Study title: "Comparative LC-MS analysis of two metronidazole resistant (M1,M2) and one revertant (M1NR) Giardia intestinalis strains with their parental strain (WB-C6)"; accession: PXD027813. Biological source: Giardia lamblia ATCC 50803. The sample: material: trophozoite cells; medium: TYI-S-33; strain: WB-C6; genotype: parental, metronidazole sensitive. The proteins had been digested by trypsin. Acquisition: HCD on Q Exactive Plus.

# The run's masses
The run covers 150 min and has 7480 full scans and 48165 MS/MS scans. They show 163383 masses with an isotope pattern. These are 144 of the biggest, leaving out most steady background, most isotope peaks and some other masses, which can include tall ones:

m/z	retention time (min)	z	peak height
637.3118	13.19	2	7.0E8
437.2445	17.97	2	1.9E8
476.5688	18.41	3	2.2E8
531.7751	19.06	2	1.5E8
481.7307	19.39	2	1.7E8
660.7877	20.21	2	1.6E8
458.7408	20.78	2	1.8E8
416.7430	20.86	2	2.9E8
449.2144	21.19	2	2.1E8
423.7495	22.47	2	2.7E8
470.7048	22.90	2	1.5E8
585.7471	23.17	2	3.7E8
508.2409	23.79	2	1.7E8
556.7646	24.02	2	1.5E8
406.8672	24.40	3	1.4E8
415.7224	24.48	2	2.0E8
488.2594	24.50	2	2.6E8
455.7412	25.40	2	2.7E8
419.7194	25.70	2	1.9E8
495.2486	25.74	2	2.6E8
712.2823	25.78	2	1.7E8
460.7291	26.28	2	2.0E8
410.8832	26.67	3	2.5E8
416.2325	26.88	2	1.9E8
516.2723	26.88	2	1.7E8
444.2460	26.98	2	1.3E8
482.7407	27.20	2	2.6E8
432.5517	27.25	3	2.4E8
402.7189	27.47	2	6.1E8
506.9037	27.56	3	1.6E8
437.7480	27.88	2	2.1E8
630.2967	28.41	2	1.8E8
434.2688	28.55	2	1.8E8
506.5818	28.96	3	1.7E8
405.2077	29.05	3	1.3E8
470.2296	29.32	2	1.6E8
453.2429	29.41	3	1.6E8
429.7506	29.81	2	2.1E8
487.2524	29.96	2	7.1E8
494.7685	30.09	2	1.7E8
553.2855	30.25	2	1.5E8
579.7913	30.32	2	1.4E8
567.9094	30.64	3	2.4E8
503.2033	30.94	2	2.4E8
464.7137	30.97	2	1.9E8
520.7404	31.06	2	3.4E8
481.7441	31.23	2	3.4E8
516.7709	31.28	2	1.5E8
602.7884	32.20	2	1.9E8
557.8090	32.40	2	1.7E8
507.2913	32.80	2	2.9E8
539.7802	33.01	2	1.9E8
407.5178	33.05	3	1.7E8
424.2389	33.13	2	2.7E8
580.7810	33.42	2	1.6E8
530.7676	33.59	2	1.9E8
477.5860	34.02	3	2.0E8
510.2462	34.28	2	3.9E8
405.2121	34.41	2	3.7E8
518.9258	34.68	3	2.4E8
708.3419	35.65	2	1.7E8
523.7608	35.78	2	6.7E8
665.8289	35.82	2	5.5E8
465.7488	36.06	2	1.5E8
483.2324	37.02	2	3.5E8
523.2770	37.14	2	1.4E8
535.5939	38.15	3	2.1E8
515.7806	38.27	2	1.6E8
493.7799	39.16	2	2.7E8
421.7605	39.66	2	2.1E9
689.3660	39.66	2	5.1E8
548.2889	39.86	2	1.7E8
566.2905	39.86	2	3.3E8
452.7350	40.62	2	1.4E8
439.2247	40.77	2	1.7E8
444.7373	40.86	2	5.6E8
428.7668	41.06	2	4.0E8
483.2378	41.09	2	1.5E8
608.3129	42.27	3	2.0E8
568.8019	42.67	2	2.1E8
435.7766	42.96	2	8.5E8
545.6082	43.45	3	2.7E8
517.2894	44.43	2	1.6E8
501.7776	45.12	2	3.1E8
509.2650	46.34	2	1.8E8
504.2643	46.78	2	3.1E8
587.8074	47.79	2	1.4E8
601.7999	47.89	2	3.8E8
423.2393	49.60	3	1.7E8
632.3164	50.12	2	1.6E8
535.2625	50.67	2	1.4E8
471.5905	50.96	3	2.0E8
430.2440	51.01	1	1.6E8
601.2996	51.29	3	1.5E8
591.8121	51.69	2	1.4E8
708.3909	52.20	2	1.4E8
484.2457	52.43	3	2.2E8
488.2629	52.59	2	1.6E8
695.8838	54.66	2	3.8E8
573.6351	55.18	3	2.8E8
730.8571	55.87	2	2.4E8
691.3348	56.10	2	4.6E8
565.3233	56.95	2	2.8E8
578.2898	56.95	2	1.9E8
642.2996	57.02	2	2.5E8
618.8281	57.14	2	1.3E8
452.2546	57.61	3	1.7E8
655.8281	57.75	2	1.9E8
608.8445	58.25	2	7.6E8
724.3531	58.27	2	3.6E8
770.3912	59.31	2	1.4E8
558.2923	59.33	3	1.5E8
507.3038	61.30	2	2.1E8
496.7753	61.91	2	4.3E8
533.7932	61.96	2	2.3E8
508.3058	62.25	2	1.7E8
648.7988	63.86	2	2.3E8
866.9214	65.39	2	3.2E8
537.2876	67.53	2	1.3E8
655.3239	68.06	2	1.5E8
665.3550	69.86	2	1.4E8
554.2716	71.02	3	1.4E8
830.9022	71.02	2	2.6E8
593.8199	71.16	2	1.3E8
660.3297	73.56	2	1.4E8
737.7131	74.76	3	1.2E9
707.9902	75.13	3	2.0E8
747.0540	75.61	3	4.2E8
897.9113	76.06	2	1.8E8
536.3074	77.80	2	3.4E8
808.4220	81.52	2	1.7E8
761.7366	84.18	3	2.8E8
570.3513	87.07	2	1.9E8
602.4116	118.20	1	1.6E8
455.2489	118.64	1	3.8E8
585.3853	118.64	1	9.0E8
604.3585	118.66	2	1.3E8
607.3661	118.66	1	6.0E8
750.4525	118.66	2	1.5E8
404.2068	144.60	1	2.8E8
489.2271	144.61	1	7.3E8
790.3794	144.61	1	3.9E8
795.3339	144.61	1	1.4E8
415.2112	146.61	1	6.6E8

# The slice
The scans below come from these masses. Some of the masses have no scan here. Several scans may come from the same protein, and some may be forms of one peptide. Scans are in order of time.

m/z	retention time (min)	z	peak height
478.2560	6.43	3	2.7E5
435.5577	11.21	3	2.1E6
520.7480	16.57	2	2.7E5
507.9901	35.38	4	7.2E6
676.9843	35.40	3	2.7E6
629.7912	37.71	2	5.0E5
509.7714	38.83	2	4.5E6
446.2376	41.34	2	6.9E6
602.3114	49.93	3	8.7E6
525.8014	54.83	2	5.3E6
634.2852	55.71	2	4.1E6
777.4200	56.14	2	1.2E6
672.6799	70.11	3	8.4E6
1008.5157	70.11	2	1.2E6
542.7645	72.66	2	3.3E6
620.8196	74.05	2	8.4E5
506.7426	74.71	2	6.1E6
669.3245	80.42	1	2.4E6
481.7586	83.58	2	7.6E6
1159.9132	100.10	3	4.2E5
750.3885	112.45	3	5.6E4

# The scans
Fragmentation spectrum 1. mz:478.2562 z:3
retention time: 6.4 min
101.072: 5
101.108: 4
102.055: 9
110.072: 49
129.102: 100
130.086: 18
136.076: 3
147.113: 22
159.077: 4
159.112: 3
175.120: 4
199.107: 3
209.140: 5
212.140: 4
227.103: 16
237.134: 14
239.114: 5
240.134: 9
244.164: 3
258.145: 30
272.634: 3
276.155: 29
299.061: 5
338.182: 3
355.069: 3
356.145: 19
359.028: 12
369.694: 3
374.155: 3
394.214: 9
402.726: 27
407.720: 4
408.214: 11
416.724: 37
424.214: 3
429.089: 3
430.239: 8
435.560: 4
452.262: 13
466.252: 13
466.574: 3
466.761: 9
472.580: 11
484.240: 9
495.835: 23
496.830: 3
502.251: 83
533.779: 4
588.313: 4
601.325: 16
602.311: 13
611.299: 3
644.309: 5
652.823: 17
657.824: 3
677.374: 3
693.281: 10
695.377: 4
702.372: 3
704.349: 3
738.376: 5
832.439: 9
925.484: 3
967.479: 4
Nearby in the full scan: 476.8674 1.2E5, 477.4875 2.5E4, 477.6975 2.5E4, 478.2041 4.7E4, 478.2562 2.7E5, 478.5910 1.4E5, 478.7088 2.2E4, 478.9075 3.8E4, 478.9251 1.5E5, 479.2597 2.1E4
Peak annotations: y1 at 147.113 | y2 at 276.155 | y4 at 502.251 | y5 at 601.325 | y6 at 738.376 | y6 2+ at 369.694 | y8 at 967.479 | y8 2+ at 484.240 | y9 2+ at 533.779 | y10 2+ at 602.311 | y11 2+ at 652.823 | y11 3+ at 435.560 | b6 at 695.377 | b7 at 832.439 | b7 2+ at 416.724 | b8 2+ at 466.252 | y1-H2O at 129.102 | y1-NH3 at 130.086 | y2-H2O at 258.145 | y11-NH3 2+ at 644.309 | b2-H2O at 212.140 | b6-H2O at 677.374 | b7-H2O 2+ at 407.720 | b7-NH3 2+ at 408.214 | a1 at 101.108 | parent-NH3 3+ at 472.580 | internal-PE-CO at 199.107 | internal-HV-CO at 209.140 | internal-PE at 227.103 | internal-HV at 237.134 | internal-TH at 239.114 | internal-THV at 338.182 | internal-PEE at 356.145 | Imm-Q at 101.072 | Imm-E at 102.055 | Imm-H at 110.072
Best match: KTHVTQHVPEEK, near certain, 99%
Source protein: Flagella associated protein (GL50803_0041512, A0A644FDU4)

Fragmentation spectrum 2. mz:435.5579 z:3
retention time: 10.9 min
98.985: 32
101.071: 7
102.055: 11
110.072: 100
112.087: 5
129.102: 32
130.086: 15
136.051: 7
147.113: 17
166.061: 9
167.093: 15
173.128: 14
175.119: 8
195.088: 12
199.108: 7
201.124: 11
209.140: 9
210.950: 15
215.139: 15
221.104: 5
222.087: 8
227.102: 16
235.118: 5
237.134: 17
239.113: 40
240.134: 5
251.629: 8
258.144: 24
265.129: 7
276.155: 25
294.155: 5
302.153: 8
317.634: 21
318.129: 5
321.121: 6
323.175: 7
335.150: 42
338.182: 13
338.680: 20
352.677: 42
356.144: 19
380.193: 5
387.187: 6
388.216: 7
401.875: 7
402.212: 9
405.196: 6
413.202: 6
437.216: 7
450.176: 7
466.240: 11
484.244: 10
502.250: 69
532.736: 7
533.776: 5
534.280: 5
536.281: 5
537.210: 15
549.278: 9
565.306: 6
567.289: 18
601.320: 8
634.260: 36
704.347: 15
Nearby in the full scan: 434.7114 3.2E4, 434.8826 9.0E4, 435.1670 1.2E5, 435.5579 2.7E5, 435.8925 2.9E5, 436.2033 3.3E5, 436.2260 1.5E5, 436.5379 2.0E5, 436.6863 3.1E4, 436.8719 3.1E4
Relative to scan 1, this peptide measures about 128.09 Da lighter. Shared peaks include scan 1's y1, y2, y4, y5, y8 2+ and y9 2+. Moved by the same mass, divided by the ion's charge: that scan's b6 to 567.289 (b5 here), b7 to 704.347 (b6 here), b7 2+ to 352.677 (b6 2+ here), b8 2+ to 402.212 (b7 2+ here).
Peak annotations: y1 at 147.113 | y2 at 276.155 | y3 at 405.196 | y4 at 502.250 | y4 2+ at 251.629 | y5 at 601.320 | y8 2+ at 484.244 | y9 2+ at 533.776 | y10 3+ at 401.875 | b2 at 239.113 | b3 at 338.182 | b5 at 567.289 | b6 at 704.347 | b6 2+ at 352.677 | b7 2+ at 402.212 | y1-H2O at 129.102 | y1-NH3 at 130.086 | y2-H2O at 258.144 | y3-H2O at 387.187 | b2-H2O at 221.104 | b5-H2O at 549.278 | internal-VT-CO at 173.128 | internal-PE-CO at 199.108 | internal-VT at 201.124 | internal-HV-CO at 209.140 | internal-PE at 227.102 | internal-HV at 237.134 | internal-PEE at 356.144 | internal-HVTQ at 466.240 | Imm-Q at 101.071 | Imm-E at 102.055 | Imm-H at 110.072 | y9 2+ iso1 at 534.280
Best match: THVTQHVPEEK, near certain, 99%
Source protein: Flagella associated protein (GL50803_0041512, A0A644FDU4)

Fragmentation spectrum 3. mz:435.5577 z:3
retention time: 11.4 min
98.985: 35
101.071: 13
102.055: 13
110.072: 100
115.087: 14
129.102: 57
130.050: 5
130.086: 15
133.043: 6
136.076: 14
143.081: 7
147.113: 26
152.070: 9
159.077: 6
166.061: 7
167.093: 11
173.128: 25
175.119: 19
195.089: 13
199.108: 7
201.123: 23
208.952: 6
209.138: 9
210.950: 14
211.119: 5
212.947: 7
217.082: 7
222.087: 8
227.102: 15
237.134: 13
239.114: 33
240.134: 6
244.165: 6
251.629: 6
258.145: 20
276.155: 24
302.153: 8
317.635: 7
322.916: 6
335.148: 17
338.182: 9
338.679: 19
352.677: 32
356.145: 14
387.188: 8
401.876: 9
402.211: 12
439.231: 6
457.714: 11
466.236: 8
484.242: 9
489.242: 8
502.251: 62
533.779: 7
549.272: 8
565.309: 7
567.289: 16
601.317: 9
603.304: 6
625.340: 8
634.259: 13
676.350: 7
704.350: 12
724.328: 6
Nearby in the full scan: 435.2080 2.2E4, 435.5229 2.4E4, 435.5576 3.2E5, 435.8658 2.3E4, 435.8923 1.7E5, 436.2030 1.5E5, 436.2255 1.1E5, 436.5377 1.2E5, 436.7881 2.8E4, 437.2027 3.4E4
The same precursor as scan 2. The peaks in common include scan 2's y1, y2, y4, y4 2+, y5, y8 2+, y9 2+ and y10 3+.
Peak annotations: y1 at 147.113 | y2 at 276.155 | y4 at 502.251 | y4 2+ at 251.629 | y5 at 601.317 | y8 2+ at 484.242 | y9 2+ at 533.779 | y10 3+ at 401.876 | b2 at 239.114 | b3 at 338.182 | b4 at 439.231 | b5 at 567.289 | b6 at 704.350 | b6 2+ at 352.677 | b7 2+ at 402.211 | y1-H2O at 129.102 | y1-NH3 at 130.086 | y2-H2O at 258.145 | y3-H2O at 387.188 | b5-H2O at 549.272 | a2 at 211.119 | a6 at 676.350 | internal-VT-CO at 173.128 | internal-PE-CO at 199.108 | internal-VT at 201.123 | internal-HV-CO at 209.138 | internal-PE at 227.102 | internal-HV at 237.134 | internal-PEE at 356.145 | Imm-Q at 101.071 | Imm-E at 102.055 | Imm-H at 110.072
Best match: THVTQHVPEEK, near certain, 99%
Source protein: Flagella associated protein (GL50803_0041512, A0A644FDU4)

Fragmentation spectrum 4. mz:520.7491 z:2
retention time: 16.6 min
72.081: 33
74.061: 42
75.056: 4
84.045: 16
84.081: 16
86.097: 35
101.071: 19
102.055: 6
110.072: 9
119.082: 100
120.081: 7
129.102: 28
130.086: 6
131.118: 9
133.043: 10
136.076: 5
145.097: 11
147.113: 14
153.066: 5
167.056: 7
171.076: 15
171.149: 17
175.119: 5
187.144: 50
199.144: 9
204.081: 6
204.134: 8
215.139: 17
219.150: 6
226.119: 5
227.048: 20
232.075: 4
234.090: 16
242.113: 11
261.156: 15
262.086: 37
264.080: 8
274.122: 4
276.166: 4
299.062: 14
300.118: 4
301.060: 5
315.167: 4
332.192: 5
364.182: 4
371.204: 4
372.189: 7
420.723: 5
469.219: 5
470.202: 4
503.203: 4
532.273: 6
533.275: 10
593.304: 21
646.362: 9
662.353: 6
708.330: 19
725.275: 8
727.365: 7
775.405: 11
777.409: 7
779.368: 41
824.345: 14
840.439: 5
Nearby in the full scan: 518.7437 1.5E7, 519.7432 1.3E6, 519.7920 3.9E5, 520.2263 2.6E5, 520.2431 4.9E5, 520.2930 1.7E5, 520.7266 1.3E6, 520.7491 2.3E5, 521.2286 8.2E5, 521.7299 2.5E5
Peak annotations: y1 at 147.113 | y6 at 725.275 | y7 at 824.345 | y8 2+ at 469.219 | b2 at 215.139 | y1-H2O at 129.102 | y1-NH3 at 130.086 | a1 at 74.061 | a2 at 187.144 | Imm-V at 72.081 | Imm-K-NH3 at 84.081 | Imm-L/I at 86.097 | Imm-C(cam) at 133.043
Best match: TIVTC[Carbamidomethyl]SDDK at M+2, toss-up, 45%
Source protein: WD40 repeat protein (GL50803_0033762, A8BV56), if the peptide is right

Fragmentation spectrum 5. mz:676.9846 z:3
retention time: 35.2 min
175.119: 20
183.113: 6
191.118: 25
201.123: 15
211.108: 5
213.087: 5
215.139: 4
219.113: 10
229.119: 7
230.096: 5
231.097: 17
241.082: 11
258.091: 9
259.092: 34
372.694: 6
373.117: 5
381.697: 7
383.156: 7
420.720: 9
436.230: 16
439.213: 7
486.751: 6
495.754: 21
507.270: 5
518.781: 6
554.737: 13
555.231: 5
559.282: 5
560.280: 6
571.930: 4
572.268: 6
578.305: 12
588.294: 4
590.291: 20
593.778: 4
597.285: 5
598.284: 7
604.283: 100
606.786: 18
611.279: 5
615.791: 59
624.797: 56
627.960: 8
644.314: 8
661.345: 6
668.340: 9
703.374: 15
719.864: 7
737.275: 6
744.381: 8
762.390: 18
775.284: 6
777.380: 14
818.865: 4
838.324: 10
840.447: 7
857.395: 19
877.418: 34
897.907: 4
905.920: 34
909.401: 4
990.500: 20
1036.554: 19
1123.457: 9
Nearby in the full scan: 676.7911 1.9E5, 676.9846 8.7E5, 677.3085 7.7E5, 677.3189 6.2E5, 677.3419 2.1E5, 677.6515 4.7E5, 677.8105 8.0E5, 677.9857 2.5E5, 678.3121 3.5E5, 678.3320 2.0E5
Peak annotations: y1 at 175.119 | y5 at 590.291 | y6 at 703.374 | y7 2+ at 420.720 | y9 at 1036.554 | y9 2+ at 518.781 | y12 2+ at 719.864 | y13 2+ at 777.380 | y14 2+ at 857.395 | y14 3+ at 571.930 | y15 2+ at 905.920 | y15 3+ at 604.283 | y16 3+ at 627.960 | b2 at 219.113 | a2 at 191.118 | internal-PC[Carbamidomethyl]D at 373.117 | internal-PC[Carbamidomethyl]DC[Carbamidomethyl]NK at 775.284 | y14 3+ iso1 at 572.268
Best match: FAPC[Carbamidomethyl]DC[Carbamidomethyl]NKPVHITQADR, near certain, 99%
Source protein: Flagella associated protein (GL50803_0041512, A0A644FDU4)

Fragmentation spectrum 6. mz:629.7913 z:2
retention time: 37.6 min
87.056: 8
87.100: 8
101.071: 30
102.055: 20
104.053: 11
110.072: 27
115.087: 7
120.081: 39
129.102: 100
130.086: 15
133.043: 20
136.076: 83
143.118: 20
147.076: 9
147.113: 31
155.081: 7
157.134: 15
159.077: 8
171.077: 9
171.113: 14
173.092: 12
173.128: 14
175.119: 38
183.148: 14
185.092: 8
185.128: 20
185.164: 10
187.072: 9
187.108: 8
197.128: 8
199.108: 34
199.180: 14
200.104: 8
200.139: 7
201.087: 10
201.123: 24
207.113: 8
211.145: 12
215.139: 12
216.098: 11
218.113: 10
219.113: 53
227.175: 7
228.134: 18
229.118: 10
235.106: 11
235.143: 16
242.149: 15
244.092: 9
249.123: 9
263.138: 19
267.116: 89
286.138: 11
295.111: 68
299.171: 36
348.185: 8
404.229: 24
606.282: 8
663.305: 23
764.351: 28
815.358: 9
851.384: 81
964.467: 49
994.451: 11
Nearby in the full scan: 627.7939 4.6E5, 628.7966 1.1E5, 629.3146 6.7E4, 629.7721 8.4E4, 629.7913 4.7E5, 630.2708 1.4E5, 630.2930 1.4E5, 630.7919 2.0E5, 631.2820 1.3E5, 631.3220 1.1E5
Peak annotations: y1 at 175.119 | y4 at 404.229 | y6 at 606.282 | y7 at 663.305 | y8 at 764.351 | y9 at 851.384 | y10 at 964.467 | b2 at 295.111 | a2 at 267.116 | Imm-M at 104.053 | Imm-Y at 136.076
Best match: YMISTGSDGTAR, near certain, 99%
Source protein: WD40 repeat protein (GL50803_0033762, A8BV56)

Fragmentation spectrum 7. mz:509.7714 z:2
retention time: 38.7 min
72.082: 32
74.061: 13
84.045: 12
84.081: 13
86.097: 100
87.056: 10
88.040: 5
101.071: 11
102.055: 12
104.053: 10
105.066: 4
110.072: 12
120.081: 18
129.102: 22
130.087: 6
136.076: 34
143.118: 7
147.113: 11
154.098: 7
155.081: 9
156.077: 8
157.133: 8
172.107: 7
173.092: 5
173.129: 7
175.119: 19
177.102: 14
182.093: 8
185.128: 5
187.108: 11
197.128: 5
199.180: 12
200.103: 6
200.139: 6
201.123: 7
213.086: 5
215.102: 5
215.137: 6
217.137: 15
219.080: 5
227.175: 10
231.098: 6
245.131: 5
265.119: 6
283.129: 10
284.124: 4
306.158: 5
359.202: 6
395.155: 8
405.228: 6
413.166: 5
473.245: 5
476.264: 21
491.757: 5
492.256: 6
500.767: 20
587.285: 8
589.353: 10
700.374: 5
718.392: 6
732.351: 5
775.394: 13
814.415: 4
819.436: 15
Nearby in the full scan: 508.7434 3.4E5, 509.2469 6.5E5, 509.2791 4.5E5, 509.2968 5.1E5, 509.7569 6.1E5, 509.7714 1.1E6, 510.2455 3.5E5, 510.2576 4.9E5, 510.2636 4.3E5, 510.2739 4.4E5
Peak annotations: y1 at 175.119 | y2 at 306.158 | y3 at 405.228 | y4 at 476.264 | y5 at 589.353 | y6 at 718.392 | y7 at 819.436 | b2 at 200.103 | y6-H2O at 700.374 | b2-H2O at 182.093 | b3-NH3 at 284.124 | b4-NH3 at 413.166 | a1 at 101.071 | a2 at 172.107 | parent-H2O 2+ at 500.767 | internal-AT-H2O at 155.081 | internal-IA-CO at 157.133 | internal-AT at 173.092 | internal-IA at 185.128 | internal-TE-H2O at 213.086 | internal-TE at 231.098 | Imm-V at 72.082 | Imm-T at 74.061 | Imm-E-H2O at 84.045 | Imm-L/I at 86.097 | Imm-E at 102.055 | Imm-M at 104.053
Best match: QATEIAVMR, near certain, 99%
Source protein: Flagella associated protein (GL50803_0041512, A0A644FDU4)

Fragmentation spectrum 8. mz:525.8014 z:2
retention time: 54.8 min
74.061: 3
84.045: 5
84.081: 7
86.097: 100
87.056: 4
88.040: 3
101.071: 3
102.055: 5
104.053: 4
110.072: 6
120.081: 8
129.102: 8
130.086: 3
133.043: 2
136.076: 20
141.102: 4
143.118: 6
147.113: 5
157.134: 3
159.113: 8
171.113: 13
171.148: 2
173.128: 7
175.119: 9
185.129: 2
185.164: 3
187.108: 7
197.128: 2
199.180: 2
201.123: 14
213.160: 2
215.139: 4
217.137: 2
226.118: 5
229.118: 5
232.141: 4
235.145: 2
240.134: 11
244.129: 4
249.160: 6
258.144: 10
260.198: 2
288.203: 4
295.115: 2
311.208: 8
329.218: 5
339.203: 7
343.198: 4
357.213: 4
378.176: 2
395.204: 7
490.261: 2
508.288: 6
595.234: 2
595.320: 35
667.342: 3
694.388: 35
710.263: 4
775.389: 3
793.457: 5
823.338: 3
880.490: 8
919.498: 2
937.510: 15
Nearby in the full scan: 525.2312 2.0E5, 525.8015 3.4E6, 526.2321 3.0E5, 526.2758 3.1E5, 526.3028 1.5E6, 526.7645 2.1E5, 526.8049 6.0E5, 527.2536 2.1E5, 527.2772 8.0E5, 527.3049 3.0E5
Peak annotations: y1 at 175.119 | y2 at 232.141 | y3 at 395.204 | y4 at 508.288 | y5 at 595.320 | y6 at 694.388 | y7 at 793.457 | y8 at 880.490 | y9 at 937.510 | b2 at 171.113 | b3 at 258.144 | b4 at 357.213 | y3-NH3 at 378.176 | y9-H2O at 919.498 | b3-H2O at 240.134 | b4-H2O at 339.203 | a2 at 143.118 | a4 at 329.218 | internal-SV-CO at 159.113 | internal-SI-CO at 173.128 | internal-SV at 187.108 | internal-SI at 201.123 | internal-GSV-H2O at 226.118 | internal-GSV at 244.129 | internal-GSVV at 343.198 | Imm-L/I at 86.097 | Imm-Y at 136.076
Best match: IGSVVSIYGR, near certain, 99%
Source protein: Flagella associated protein (GL50803_0041512, A0A644FDU4)

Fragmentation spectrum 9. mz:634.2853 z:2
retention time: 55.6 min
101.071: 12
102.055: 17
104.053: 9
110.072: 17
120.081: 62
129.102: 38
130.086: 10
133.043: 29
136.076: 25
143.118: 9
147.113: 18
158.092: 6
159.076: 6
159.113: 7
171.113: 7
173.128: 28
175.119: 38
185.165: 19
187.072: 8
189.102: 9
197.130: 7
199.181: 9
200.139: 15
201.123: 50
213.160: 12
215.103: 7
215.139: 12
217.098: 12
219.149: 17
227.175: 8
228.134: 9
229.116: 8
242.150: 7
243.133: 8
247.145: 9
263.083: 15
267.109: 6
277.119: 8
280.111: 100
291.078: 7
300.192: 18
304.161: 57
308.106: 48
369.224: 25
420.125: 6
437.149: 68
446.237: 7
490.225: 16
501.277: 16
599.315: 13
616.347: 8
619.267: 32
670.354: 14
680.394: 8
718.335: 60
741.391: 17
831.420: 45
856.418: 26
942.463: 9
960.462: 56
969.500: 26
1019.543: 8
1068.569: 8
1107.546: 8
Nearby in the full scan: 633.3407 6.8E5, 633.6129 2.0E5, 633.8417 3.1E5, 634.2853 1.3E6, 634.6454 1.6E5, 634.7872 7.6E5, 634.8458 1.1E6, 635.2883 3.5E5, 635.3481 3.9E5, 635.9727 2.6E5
Peak annotations: y1 at 175.119 | y2 at 304.161 | y4 at 490.225 | y5 at 619.267 | y6 at 718.335 | y7 at 831.420 | y8 at 960.462 | b2 at 308.106 | b3 at 437.149 | y1-NH3 at 158.092 | a1 at 133.043 | a2 at 280.111 | internal-AD-CO at 159.076 | internal-IV-CO at 185.165 | internal-AD at 187.072 | internal-VE-CO at 201.123 | internal-IV at 213.160 | internal-EI-CO at 215.139 | internal-VE at 229.116 | internal-EI at 243.133 | internal-FE at 277.119 | Imm-E at 102.055 | Imm-F at 120.081
Best match: C[Carbamidomethyl]FEIVEADER, near certain, 99%
Source protein: Flagella associated protein (GL50803_0041512, A0A644FDU4)

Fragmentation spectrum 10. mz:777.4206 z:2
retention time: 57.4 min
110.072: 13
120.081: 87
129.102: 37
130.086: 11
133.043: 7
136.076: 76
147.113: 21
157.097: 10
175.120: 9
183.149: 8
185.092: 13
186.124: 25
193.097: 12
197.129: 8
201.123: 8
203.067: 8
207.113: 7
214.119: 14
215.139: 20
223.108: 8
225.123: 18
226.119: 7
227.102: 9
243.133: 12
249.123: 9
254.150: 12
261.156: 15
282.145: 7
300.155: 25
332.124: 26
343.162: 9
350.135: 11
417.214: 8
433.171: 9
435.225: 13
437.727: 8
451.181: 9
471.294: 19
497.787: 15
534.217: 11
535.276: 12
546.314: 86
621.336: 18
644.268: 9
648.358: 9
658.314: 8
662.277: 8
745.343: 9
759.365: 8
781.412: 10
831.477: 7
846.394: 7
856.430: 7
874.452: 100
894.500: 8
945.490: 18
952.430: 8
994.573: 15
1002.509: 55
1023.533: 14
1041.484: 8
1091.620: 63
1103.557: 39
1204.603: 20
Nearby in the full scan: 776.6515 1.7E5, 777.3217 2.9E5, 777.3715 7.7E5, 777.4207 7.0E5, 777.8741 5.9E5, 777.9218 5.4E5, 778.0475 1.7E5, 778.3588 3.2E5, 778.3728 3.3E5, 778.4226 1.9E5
Peak annotations: y1 at 147.113 | y2 at 261.156 | y4 at 471.294 | y9 at 994.573 | y9 2+ at 497.787 | y10 at 1091.620 | y10 2+ at 546.314 | b2 at 243.133 | b3 at 300.155 | y1-H2O at 129.102 | y1-NH3 at 130.086 | b2-H2O at 225.123 | b3-H2O at 282.145 | a2 at 215.139 | internal-PPQAVQ at 621.336 | Imm-Y at 136.076
Best match: ELGYPPQAVQPINK, near certain, 99%
Source protein: Flagella associated protein (GL50803_0041512, A0A644FDU4)

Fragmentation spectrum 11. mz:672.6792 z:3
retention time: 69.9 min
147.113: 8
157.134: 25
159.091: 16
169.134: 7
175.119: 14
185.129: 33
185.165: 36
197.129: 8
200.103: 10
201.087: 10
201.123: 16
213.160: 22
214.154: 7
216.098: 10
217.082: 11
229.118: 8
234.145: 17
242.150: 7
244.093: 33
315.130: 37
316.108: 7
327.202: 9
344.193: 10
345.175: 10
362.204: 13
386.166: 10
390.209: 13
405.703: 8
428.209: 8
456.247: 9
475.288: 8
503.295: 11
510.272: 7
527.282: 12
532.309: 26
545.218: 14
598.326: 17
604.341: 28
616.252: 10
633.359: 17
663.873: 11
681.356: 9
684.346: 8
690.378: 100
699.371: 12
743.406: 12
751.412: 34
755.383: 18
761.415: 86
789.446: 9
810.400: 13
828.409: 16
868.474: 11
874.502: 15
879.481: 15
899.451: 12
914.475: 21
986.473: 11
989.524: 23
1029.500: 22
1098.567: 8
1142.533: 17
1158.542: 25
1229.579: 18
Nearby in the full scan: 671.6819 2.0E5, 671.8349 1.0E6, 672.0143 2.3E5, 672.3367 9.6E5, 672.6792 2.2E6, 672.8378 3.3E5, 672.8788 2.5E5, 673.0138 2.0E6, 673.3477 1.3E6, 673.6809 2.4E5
Peak annotations: y1 at 147.113 | y2 at 234.145 | y3 at 362.204 | y4 at 475.288 | y5 at 532.309 | y6 at 633.359 | y7 at 690.378 | y8 at 761.415 | y9 at 874.502 | y10 at 989.524 | b2 at 213.160 | b3 at 327.202 | b4 at 456.247 | b5 at 527.282 | b7 at 699.371 | b8 at 828.409 | b9 at 899.451 | b11 at 1142.533 | y3-H2O at 344.193 | y3-NH3 at 345.175 | y8-H2O at 743.406 | b7-H2O at 681.356 | b8-H2O at 810.400 | a2 at 185.165 | internal-AQ at 200.103 | internal-EA at 201.087 | internal-DL-CO at 201.123 | internal-LQ-CO at 214.154 | internal-QS at 216.098 | internal-DL at 229.118 | internal-LQ at 242.150 | internal-NE at 244.093 | internal-NEA at 315.130 | internal-NEAA at 386.166
Best match: IVNEAATEAQDLAGTGLQSK, near certain, 99%
Source protein: Flagella associated protein (GL50803_0041512, A0A644FDU4)
Likely interfering peptide: IAEDYFTLTNR (2+), giving y1 at 175.119 | b2 at 185.129 | y3 at 390.209 | y4 at 503.295 | y5 at 604.341 | y6 at 751.412 | y7 at 914.475 | y8 at 1029.500 | y9 at 1158.542 | y10 at 1229.579

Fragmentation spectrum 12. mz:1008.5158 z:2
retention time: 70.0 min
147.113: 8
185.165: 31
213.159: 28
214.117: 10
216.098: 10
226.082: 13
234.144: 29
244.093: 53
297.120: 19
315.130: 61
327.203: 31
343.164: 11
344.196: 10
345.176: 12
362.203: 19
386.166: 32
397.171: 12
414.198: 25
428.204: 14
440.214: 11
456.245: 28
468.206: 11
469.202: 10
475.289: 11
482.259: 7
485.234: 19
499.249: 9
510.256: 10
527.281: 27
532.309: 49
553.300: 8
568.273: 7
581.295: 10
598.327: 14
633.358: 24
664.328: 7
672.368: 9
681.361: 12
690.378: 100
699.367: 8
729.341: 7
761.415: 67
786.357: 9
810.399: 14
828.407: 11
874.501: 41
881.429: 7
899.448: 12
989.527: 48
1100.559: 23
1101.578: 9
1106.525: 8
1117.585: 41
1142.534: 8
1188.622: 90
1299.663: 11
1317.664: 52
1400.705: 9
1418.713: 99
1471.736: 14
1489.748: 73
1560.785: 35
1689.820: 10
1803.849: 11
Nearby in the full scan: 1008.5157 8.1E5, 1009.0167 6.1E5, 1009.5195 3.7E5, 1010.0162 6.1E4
The same neutral mass as scan 11, at another charge and at about the same time. The peaks in common include that scan's y3, y4, y5, y6, y7, y8, y9 and y10.
Peak annotations: y1 at 147.113 | y2 at 234.144 | y3 at 362.203 | y4 at 475.289 | y5 at 532.309 | y6 at 633.358 | y7 at 690.378 | y8 at 761.415 | y9 at 874.501 | y10 at 989.527 | y11 at 1117.585 | y12 at 1188.622 | y13 at 1317.664 | y14 at 1418.713 | y15 at 1489.748 | y16 at 1560.785 | y17 at 1689.820 | b2 at 213.159 | b3 at 327.203 | b4 at 456.245 | b5 at 527.281 | b7 at 699.367 | b8 at 828.407 | b9 at 899.448 | b11 at 1142.534 | y3-H2O at 344.196 | y3-NH3 at 345.176 | y7-H2O at 672.368 | y11-NH3 at 1100.559 | y13-H2O at 1299.663 | y14-H2O at 1400.705 | y15-H2O at 1471.736 | b5-NH3 at 510.256 | b6-NH3 at 581.295 | b7-H2O at 681.361 | b8-H2O at 810.399 | b9-H2O at 881.429 | a2 at 185.165 | internal-VN at 214.117 | internal-QS at 216.098 | internal-NE-H2O at 226.082 | internal-NE at 244.093 | internal-NEA-H2O at 297.120 | internal-NEA at 315.130 | internal-VNE at 343.164 | internal-NEAA at 386.166 | internal-VNEA at 414.198
Best match: IVNEAATEAQDLAGTGLQSK, near certain, 99%
Source protein: Flagella associated protein (GL50803_0041512, A0A644FDU4)

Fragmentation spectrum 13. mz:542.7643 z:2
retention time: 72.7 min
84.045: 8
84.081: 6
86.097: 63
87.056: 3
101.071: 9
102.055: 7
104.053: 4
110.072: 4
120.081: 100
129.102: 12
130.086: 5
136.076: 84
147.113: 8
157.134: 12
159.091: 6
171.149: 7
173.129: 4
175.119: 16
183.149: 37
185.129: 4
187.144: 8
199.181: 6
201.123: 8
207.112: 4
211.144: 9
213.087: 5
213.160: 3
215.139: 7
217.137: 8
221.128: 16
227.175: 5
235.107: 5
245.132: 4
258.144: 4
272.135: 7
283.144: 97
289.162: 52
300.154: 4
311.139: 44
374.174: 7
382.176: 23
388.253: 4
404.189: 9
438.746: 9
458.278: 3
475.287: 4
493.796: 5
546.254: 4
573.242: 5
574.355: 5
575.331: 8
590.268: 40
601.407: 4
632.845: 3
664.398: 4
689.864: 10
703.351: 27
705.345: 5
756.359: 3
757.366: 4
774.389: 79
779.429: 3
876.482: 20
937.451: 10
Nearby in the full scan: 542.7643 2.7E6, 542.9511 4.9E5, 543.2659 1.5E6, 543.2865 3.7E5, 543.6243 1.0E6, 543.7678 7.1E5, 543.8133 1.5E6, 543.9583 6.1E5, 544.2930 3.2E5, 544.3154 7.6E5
Peak annotations: y1 at 175.119 | y2 at 289.162 | y3 at 404.189 | y4 at 590.268 | y5 at 703.351 | y6 at 774.389 | y7 at 937.451 | b2 at 311.139 | b3 at 382.176 | y2-NH3 at 272.135 | y4-NH3 at 573.242 | y6-NH3 at 757.366 | a2 at 283.144 | internal-AI-CO at 157.134 | internal-AI at 185.129 | internal-YA-CO at 207.112 | internal-YA at 235.107 | Imm-L/I at 86.097 | Imm-N at 87.056 | Imm-F at 120.081 | Imm-Y at 136.076 | Imm-W at 159.091
Best match: FYAIWDNR, near certain, 99%
Source protein: Flagella associated protein (GL50803_0041512, A0A644FDU4)

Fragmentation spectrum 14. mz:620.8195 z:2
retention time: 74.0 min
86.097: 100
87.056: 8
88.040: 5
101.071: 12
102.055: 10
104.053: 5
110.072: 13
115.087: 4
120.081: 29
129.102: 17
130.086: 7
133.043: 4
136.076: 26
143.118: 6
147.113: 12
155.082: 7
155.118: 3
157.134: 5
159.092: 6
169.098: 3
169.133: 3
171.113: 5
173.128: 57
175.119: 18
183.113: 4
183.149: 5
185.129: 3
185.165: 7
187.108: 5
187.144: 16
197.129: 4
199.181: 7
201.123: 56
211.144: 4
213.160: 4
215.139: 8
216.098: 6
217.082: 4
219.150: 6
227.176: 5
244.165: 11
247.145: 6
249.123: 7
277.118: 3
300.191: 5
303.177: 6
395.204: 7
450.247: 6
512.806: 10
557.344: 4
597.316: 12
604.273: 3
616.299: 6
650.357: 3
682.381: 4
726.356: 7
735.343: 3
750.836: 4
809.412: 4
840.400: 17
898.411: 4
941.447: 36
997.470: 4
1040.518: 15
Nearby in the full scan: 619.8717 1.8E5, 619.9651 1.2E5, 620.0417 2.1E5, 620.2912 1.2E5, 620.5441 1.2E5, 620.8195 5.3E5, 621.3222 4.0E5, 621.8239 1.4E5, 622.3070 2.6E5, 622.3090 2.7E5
Peak annotations: y1 at 175.119 | y3 at 303.177 | y4 at 450.247 | y5 at 597.316 | y6 at 726.356 | y7 at 840.400 | y8 at 941.447 | y9 at 1040.518 | b2 at 201.123 | b3 at 300.191 | b2-H2O at 183.113 | a2 at 173.128 | internal-LV-CO at 185.165 | internal-LV at 213.160 | internal-TN at 216.098 | internal-EF-CO at 249.123 | internal-EF at 277.118 | Imm-L/I at 86.097 | Imm-N at 87.056 | Imm-E at 102.055 | Imm-F at 120.081
Best match: SLVTNEFFGAR, near certain, 99%
Source protein: Flagella associated protein (GL50803_0041512, A0A644FDU4)

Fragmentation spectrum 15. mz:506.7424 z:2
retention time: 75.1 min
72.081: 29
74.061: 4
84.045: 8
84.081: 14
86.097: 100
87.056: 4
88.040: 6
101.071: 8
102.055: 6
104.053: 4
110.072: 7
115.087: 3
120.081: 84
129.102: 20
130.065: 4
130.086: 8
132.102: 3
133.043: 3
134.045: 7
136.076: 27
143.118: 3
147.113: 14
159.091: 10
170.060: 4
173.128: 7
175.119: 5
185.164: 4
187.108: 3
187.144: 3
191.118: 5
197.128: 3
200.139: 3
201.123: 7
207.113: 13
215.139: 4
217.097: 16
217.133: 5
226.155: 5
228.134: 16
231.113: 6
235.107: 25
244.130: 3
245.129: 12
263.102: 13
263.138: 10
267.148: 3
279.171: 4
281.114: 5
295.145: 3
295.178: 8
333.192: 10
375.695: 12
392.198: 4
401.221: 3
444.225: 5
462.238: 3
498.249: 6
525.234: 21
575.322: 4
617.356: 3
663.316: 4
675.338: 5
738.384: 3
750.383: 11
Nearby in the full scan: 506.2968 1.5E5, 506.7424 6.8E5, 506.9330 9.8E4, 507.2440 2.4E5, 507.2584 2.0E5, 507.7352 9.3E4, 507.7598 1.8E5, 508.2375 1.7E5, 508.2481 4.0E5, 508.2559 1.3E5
Peak annotations: y1 at 134.045 | y2 at 281.114 | y4 at 525.234 | y6 at 750.383 | y6 2+ at 375.695 | b2 at 263.102 | a2 at 235.107 | internal-PFF at 392.198 | Imm-K-NH3 at 84.081 | Imm-D at 88.040 | Imm-F at 120.081
Best match: FDPKPFFD, very likely, 90%
Source protein: Flagella associated protein (GL50803_0041512, A0A644FDU4)

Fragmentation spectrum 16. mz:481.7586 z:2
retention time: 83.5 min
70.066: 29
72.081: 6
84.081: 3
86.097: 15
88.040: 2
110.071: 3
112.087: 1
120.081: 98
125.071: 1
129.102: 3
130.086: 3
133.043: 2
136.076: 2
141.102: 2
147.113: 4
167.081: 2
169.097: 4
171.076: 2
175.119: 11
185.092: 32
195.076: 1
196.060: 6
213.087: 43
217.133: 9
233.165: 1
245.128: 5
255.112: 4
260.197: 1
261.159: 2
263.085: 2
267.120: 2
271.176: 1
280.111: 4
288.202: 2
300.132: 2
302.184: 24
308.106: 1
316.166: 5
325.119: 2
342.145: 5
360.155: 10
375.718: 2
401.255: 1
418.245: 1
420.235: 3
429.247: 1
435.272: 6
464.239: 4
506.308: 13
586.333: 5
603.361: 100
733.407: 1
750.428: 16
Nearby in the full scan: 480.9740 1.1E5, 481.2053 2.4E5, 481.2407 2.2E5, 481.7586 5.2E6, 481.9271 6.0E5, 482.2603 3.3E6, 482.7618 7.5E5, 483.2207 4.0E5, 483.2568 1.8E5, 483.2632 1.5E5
Peak annotations: y1 at 175.119 | y2 at 288.202 | y3 at 435.272 | y4 at 506.308 | y5 at 603.361 | y5 2+ at 302.184 | y6 at 750.428 | y6 2+ at 375.718 | b2 at 213.087 | b3 at 360.155 | y2-NH3 at 271.176 | y3-NH3 at 418.245 | y5-NH3 at 586.333 | y6-NH3 at 733.407 | b2-H2O at 195.076 | b3-H2O at 342.145 | a1 at 88.040 | a2 at 185.092 | internal-PA-CO at 141.102 | internal-PA at 169.097 | internal-PF-CO at 217.133 | internal-FL-CO at 233.165 | internal-PF at 245.128 | internal-FL at 261.159 | internal-FPA at 316.166 | internal-PAFL at 429.247 | Imm-P at 70.066 | Imm-L/I at 86.097 | Imm-R-NH3 at 112.087 | Imm-F at 120.081
Best match: DPFPAFLR, near certain, 99%
Source protein: Flagella associated protein (GL50803_0041512, A0A644FDU4)

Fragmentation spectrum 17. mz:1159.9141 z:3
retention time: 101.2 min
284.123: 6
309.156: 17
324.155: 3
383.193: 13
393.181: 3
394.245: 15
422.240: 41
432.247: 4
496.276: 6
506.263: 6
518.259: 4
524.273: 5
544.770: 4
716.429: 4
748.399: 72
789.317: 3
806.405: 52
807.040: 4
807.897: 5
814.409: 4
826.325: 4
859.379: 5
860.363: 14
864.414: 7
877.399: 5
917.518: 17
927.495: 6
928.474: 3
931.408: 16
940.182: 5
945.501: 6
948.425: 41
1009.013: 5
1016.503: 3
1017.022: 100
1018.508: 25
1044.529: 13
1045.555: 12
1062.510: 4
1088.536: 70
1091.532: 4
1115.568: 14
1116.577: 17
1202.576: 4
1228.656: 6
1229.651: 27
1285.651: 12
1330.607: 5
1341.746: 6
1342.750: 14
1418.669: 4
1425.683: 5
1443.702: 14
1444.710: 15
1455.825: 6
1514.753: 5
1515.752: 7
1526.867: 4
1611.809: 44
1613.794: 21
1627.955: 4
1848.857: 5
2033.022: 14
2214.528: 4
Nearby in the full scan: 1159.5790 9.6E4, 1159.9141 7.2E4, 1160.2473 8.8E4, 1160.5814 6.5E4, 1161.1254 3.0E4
Peak annotations: y6 at 748.399 | y9 at 1088.536 | y9 2+ at 544.770 | y13 at 1514.753 | y14 at 1611.809 | y14 2+ at 806.405 | y18 at 2033.022 | y18 2+ at 1017.022 | b4 at 518.259 | b7 at 877.399 | b8 at 948.425 | b12 at 1330.607 | b13 at 1443.702 | b6-NH3 at 789.317 | b7-H2O at 859.379 | b7-NH3 at 860.363 | b8-NH3 at 931.408 | b13-H2O at 1425.683 | internal-PGE at 284.123 | internal-PPN at 309.156 | internal-PPE at 324.155 | internal-PGEV at 383.193 | internal-IPPN at 422.240 | internal-PGEVI at 496.276 | internal-PPESI at 524.273 | b13 iso1 at 1444.710 | y13 iso1 at 1515.752
Best match: QFLEC[Carbamidomethyl]QAAPGEVIPPNLPPESIPQDPYLAER at M+2, very likely, 90%
Source protein: Flagella associated protein (GL50803_0041512, A0A644FDU4)

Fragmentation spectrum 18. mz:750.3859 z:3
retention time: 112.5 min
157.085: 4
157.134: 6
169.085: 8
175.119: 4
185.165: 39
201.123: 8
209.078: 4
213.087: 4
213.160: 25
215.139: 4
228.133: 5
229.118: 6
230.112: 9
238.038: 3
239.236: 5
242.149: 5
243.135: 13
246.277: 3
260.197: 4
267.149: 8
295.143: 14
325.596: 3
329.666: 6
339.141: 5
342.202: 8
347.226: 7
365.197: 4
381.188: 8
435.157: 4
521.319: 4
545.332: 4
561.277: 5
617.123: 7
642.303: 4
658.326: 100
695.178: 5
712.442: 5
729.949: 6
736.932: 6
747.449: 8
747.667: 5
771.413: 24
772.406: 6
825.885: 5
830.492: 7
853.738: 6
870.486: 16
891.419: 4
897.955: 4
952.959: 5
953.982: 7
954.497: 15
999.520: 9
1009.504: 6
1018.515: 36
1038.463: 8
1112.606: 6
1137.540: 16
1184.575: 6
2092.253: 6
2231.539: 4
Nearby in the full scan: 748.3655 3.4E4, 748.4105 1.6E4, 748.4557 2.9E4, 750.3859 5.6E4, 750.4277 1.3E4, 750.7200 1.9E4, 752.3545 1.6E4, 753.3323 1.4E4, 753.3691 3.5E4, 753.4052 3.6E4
Peak annotations: y1 at 175.119 | y5 at 561.277 | y6 at 658.326 | y6 2+ at 329.666 | y7 at 771.413 | y8 at 870.486 | y9 at 999.520 | y10 at 1112.606 | b2 at 295.143 | b9 at 1038.463 | b10 at 1137.540 | b8-H2O at 891.419 | a2 at 267.149 | internal-EVL at 342.202
Best match: FFLADDTVEVLEVLPQNSGR, very likely, 90%
Source protein: Flagella associated protein (GL50803_0041512, A0A644FDU4)

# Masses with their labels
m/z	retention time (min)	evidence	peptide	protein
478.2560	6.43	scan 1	KTHVTQHVPEEK	Flagella associated protein (A0A644FDU4)
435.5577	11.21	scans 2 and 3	THVTQHVPEEK	Flagella associated protein (A0A644FDU4)
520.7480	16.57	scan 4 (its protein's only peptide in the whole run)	TIVTC[Carbamidomethyl]SDDK at M+2 (only a guess)	WD40 repeat protein (A8BV56), if the peptide is right (rests on one peptide)
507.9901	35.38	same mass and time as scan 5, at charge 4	FAPC[Carbamidomethyl]DC[Carbamidomethyl]NKPVHITQADR	Flagella associated protein (A0A644FDU4)
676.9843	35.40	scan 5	FAPC[Carbamidomethyl]DC[Carbamidomethyl]NKPVHITQADR	Flagella associated protein (A0A644FDU4)
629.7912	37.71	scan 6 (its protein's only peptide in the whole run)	YMISTGSDGTAR	WD40 repeat protein (A8BV56) (rests on one peptide)
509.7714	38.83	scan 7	QATEIAVMR	Flagella associated protein (A0A644FDU4)
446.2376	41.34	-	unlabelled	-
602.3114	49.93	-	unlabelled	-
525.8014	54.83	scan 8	IGSVVSIYGR	Flagella associated protein (A0A644FDU4)
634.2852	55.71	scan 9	C[Carbamidomethyl]FEIVEADER	Flagella associated protein (A0A644FDU4)
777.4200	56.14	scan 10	ELGYPPQAVQPINK	Flagella associated protein (A0A644FDU4)
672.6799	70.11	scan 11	IVNEAATEAQDLAGTGLQSK	Flagella associated protein (A0A644FDU4)
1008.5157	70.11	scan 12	IVNEAATEAQDLAGTGLQSK	Flagella associated protein (A0A644FDU4)
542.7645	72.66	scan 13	FYAIWDNR	Flagella associated protein (A0A644FDU4)
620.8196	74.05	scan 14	SLVTNEFFGAR	Flagella associated protein (A0A644FDU4)
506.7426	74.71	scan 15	FDPKPFFD	Flagella associated protein (A0A644FDU4)
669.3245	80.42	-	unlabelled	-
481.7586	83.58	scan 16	DPFPAFLR	Flagella associated protein (A0A644FDU4)
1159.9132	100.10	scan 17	QFLEC[Carbamidomethyl]QAAPGEVIPPNLPPESIPQDPYLAER at M+2	Flagella associated protein (A0A644FDU4)
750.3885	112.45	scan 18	FFLADDTVEVLEVLPQNSGR	Flagella associated protein (A0A644FDU4)

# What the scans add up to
- Scans 1, 2, 3, 5, 7, 8, 9, 10, 11, 12, 13, 14, 15, 16, 17 and 18: 14 peptides of Flagella associated protein (GL50803_0041512, A0A644FDU4). These scans cover residues 268-319, 333-340, 354-381, 398-408, 412-421, 439-452, 529-545, 581-600, 622-631 and 649-656 of its 656 residues.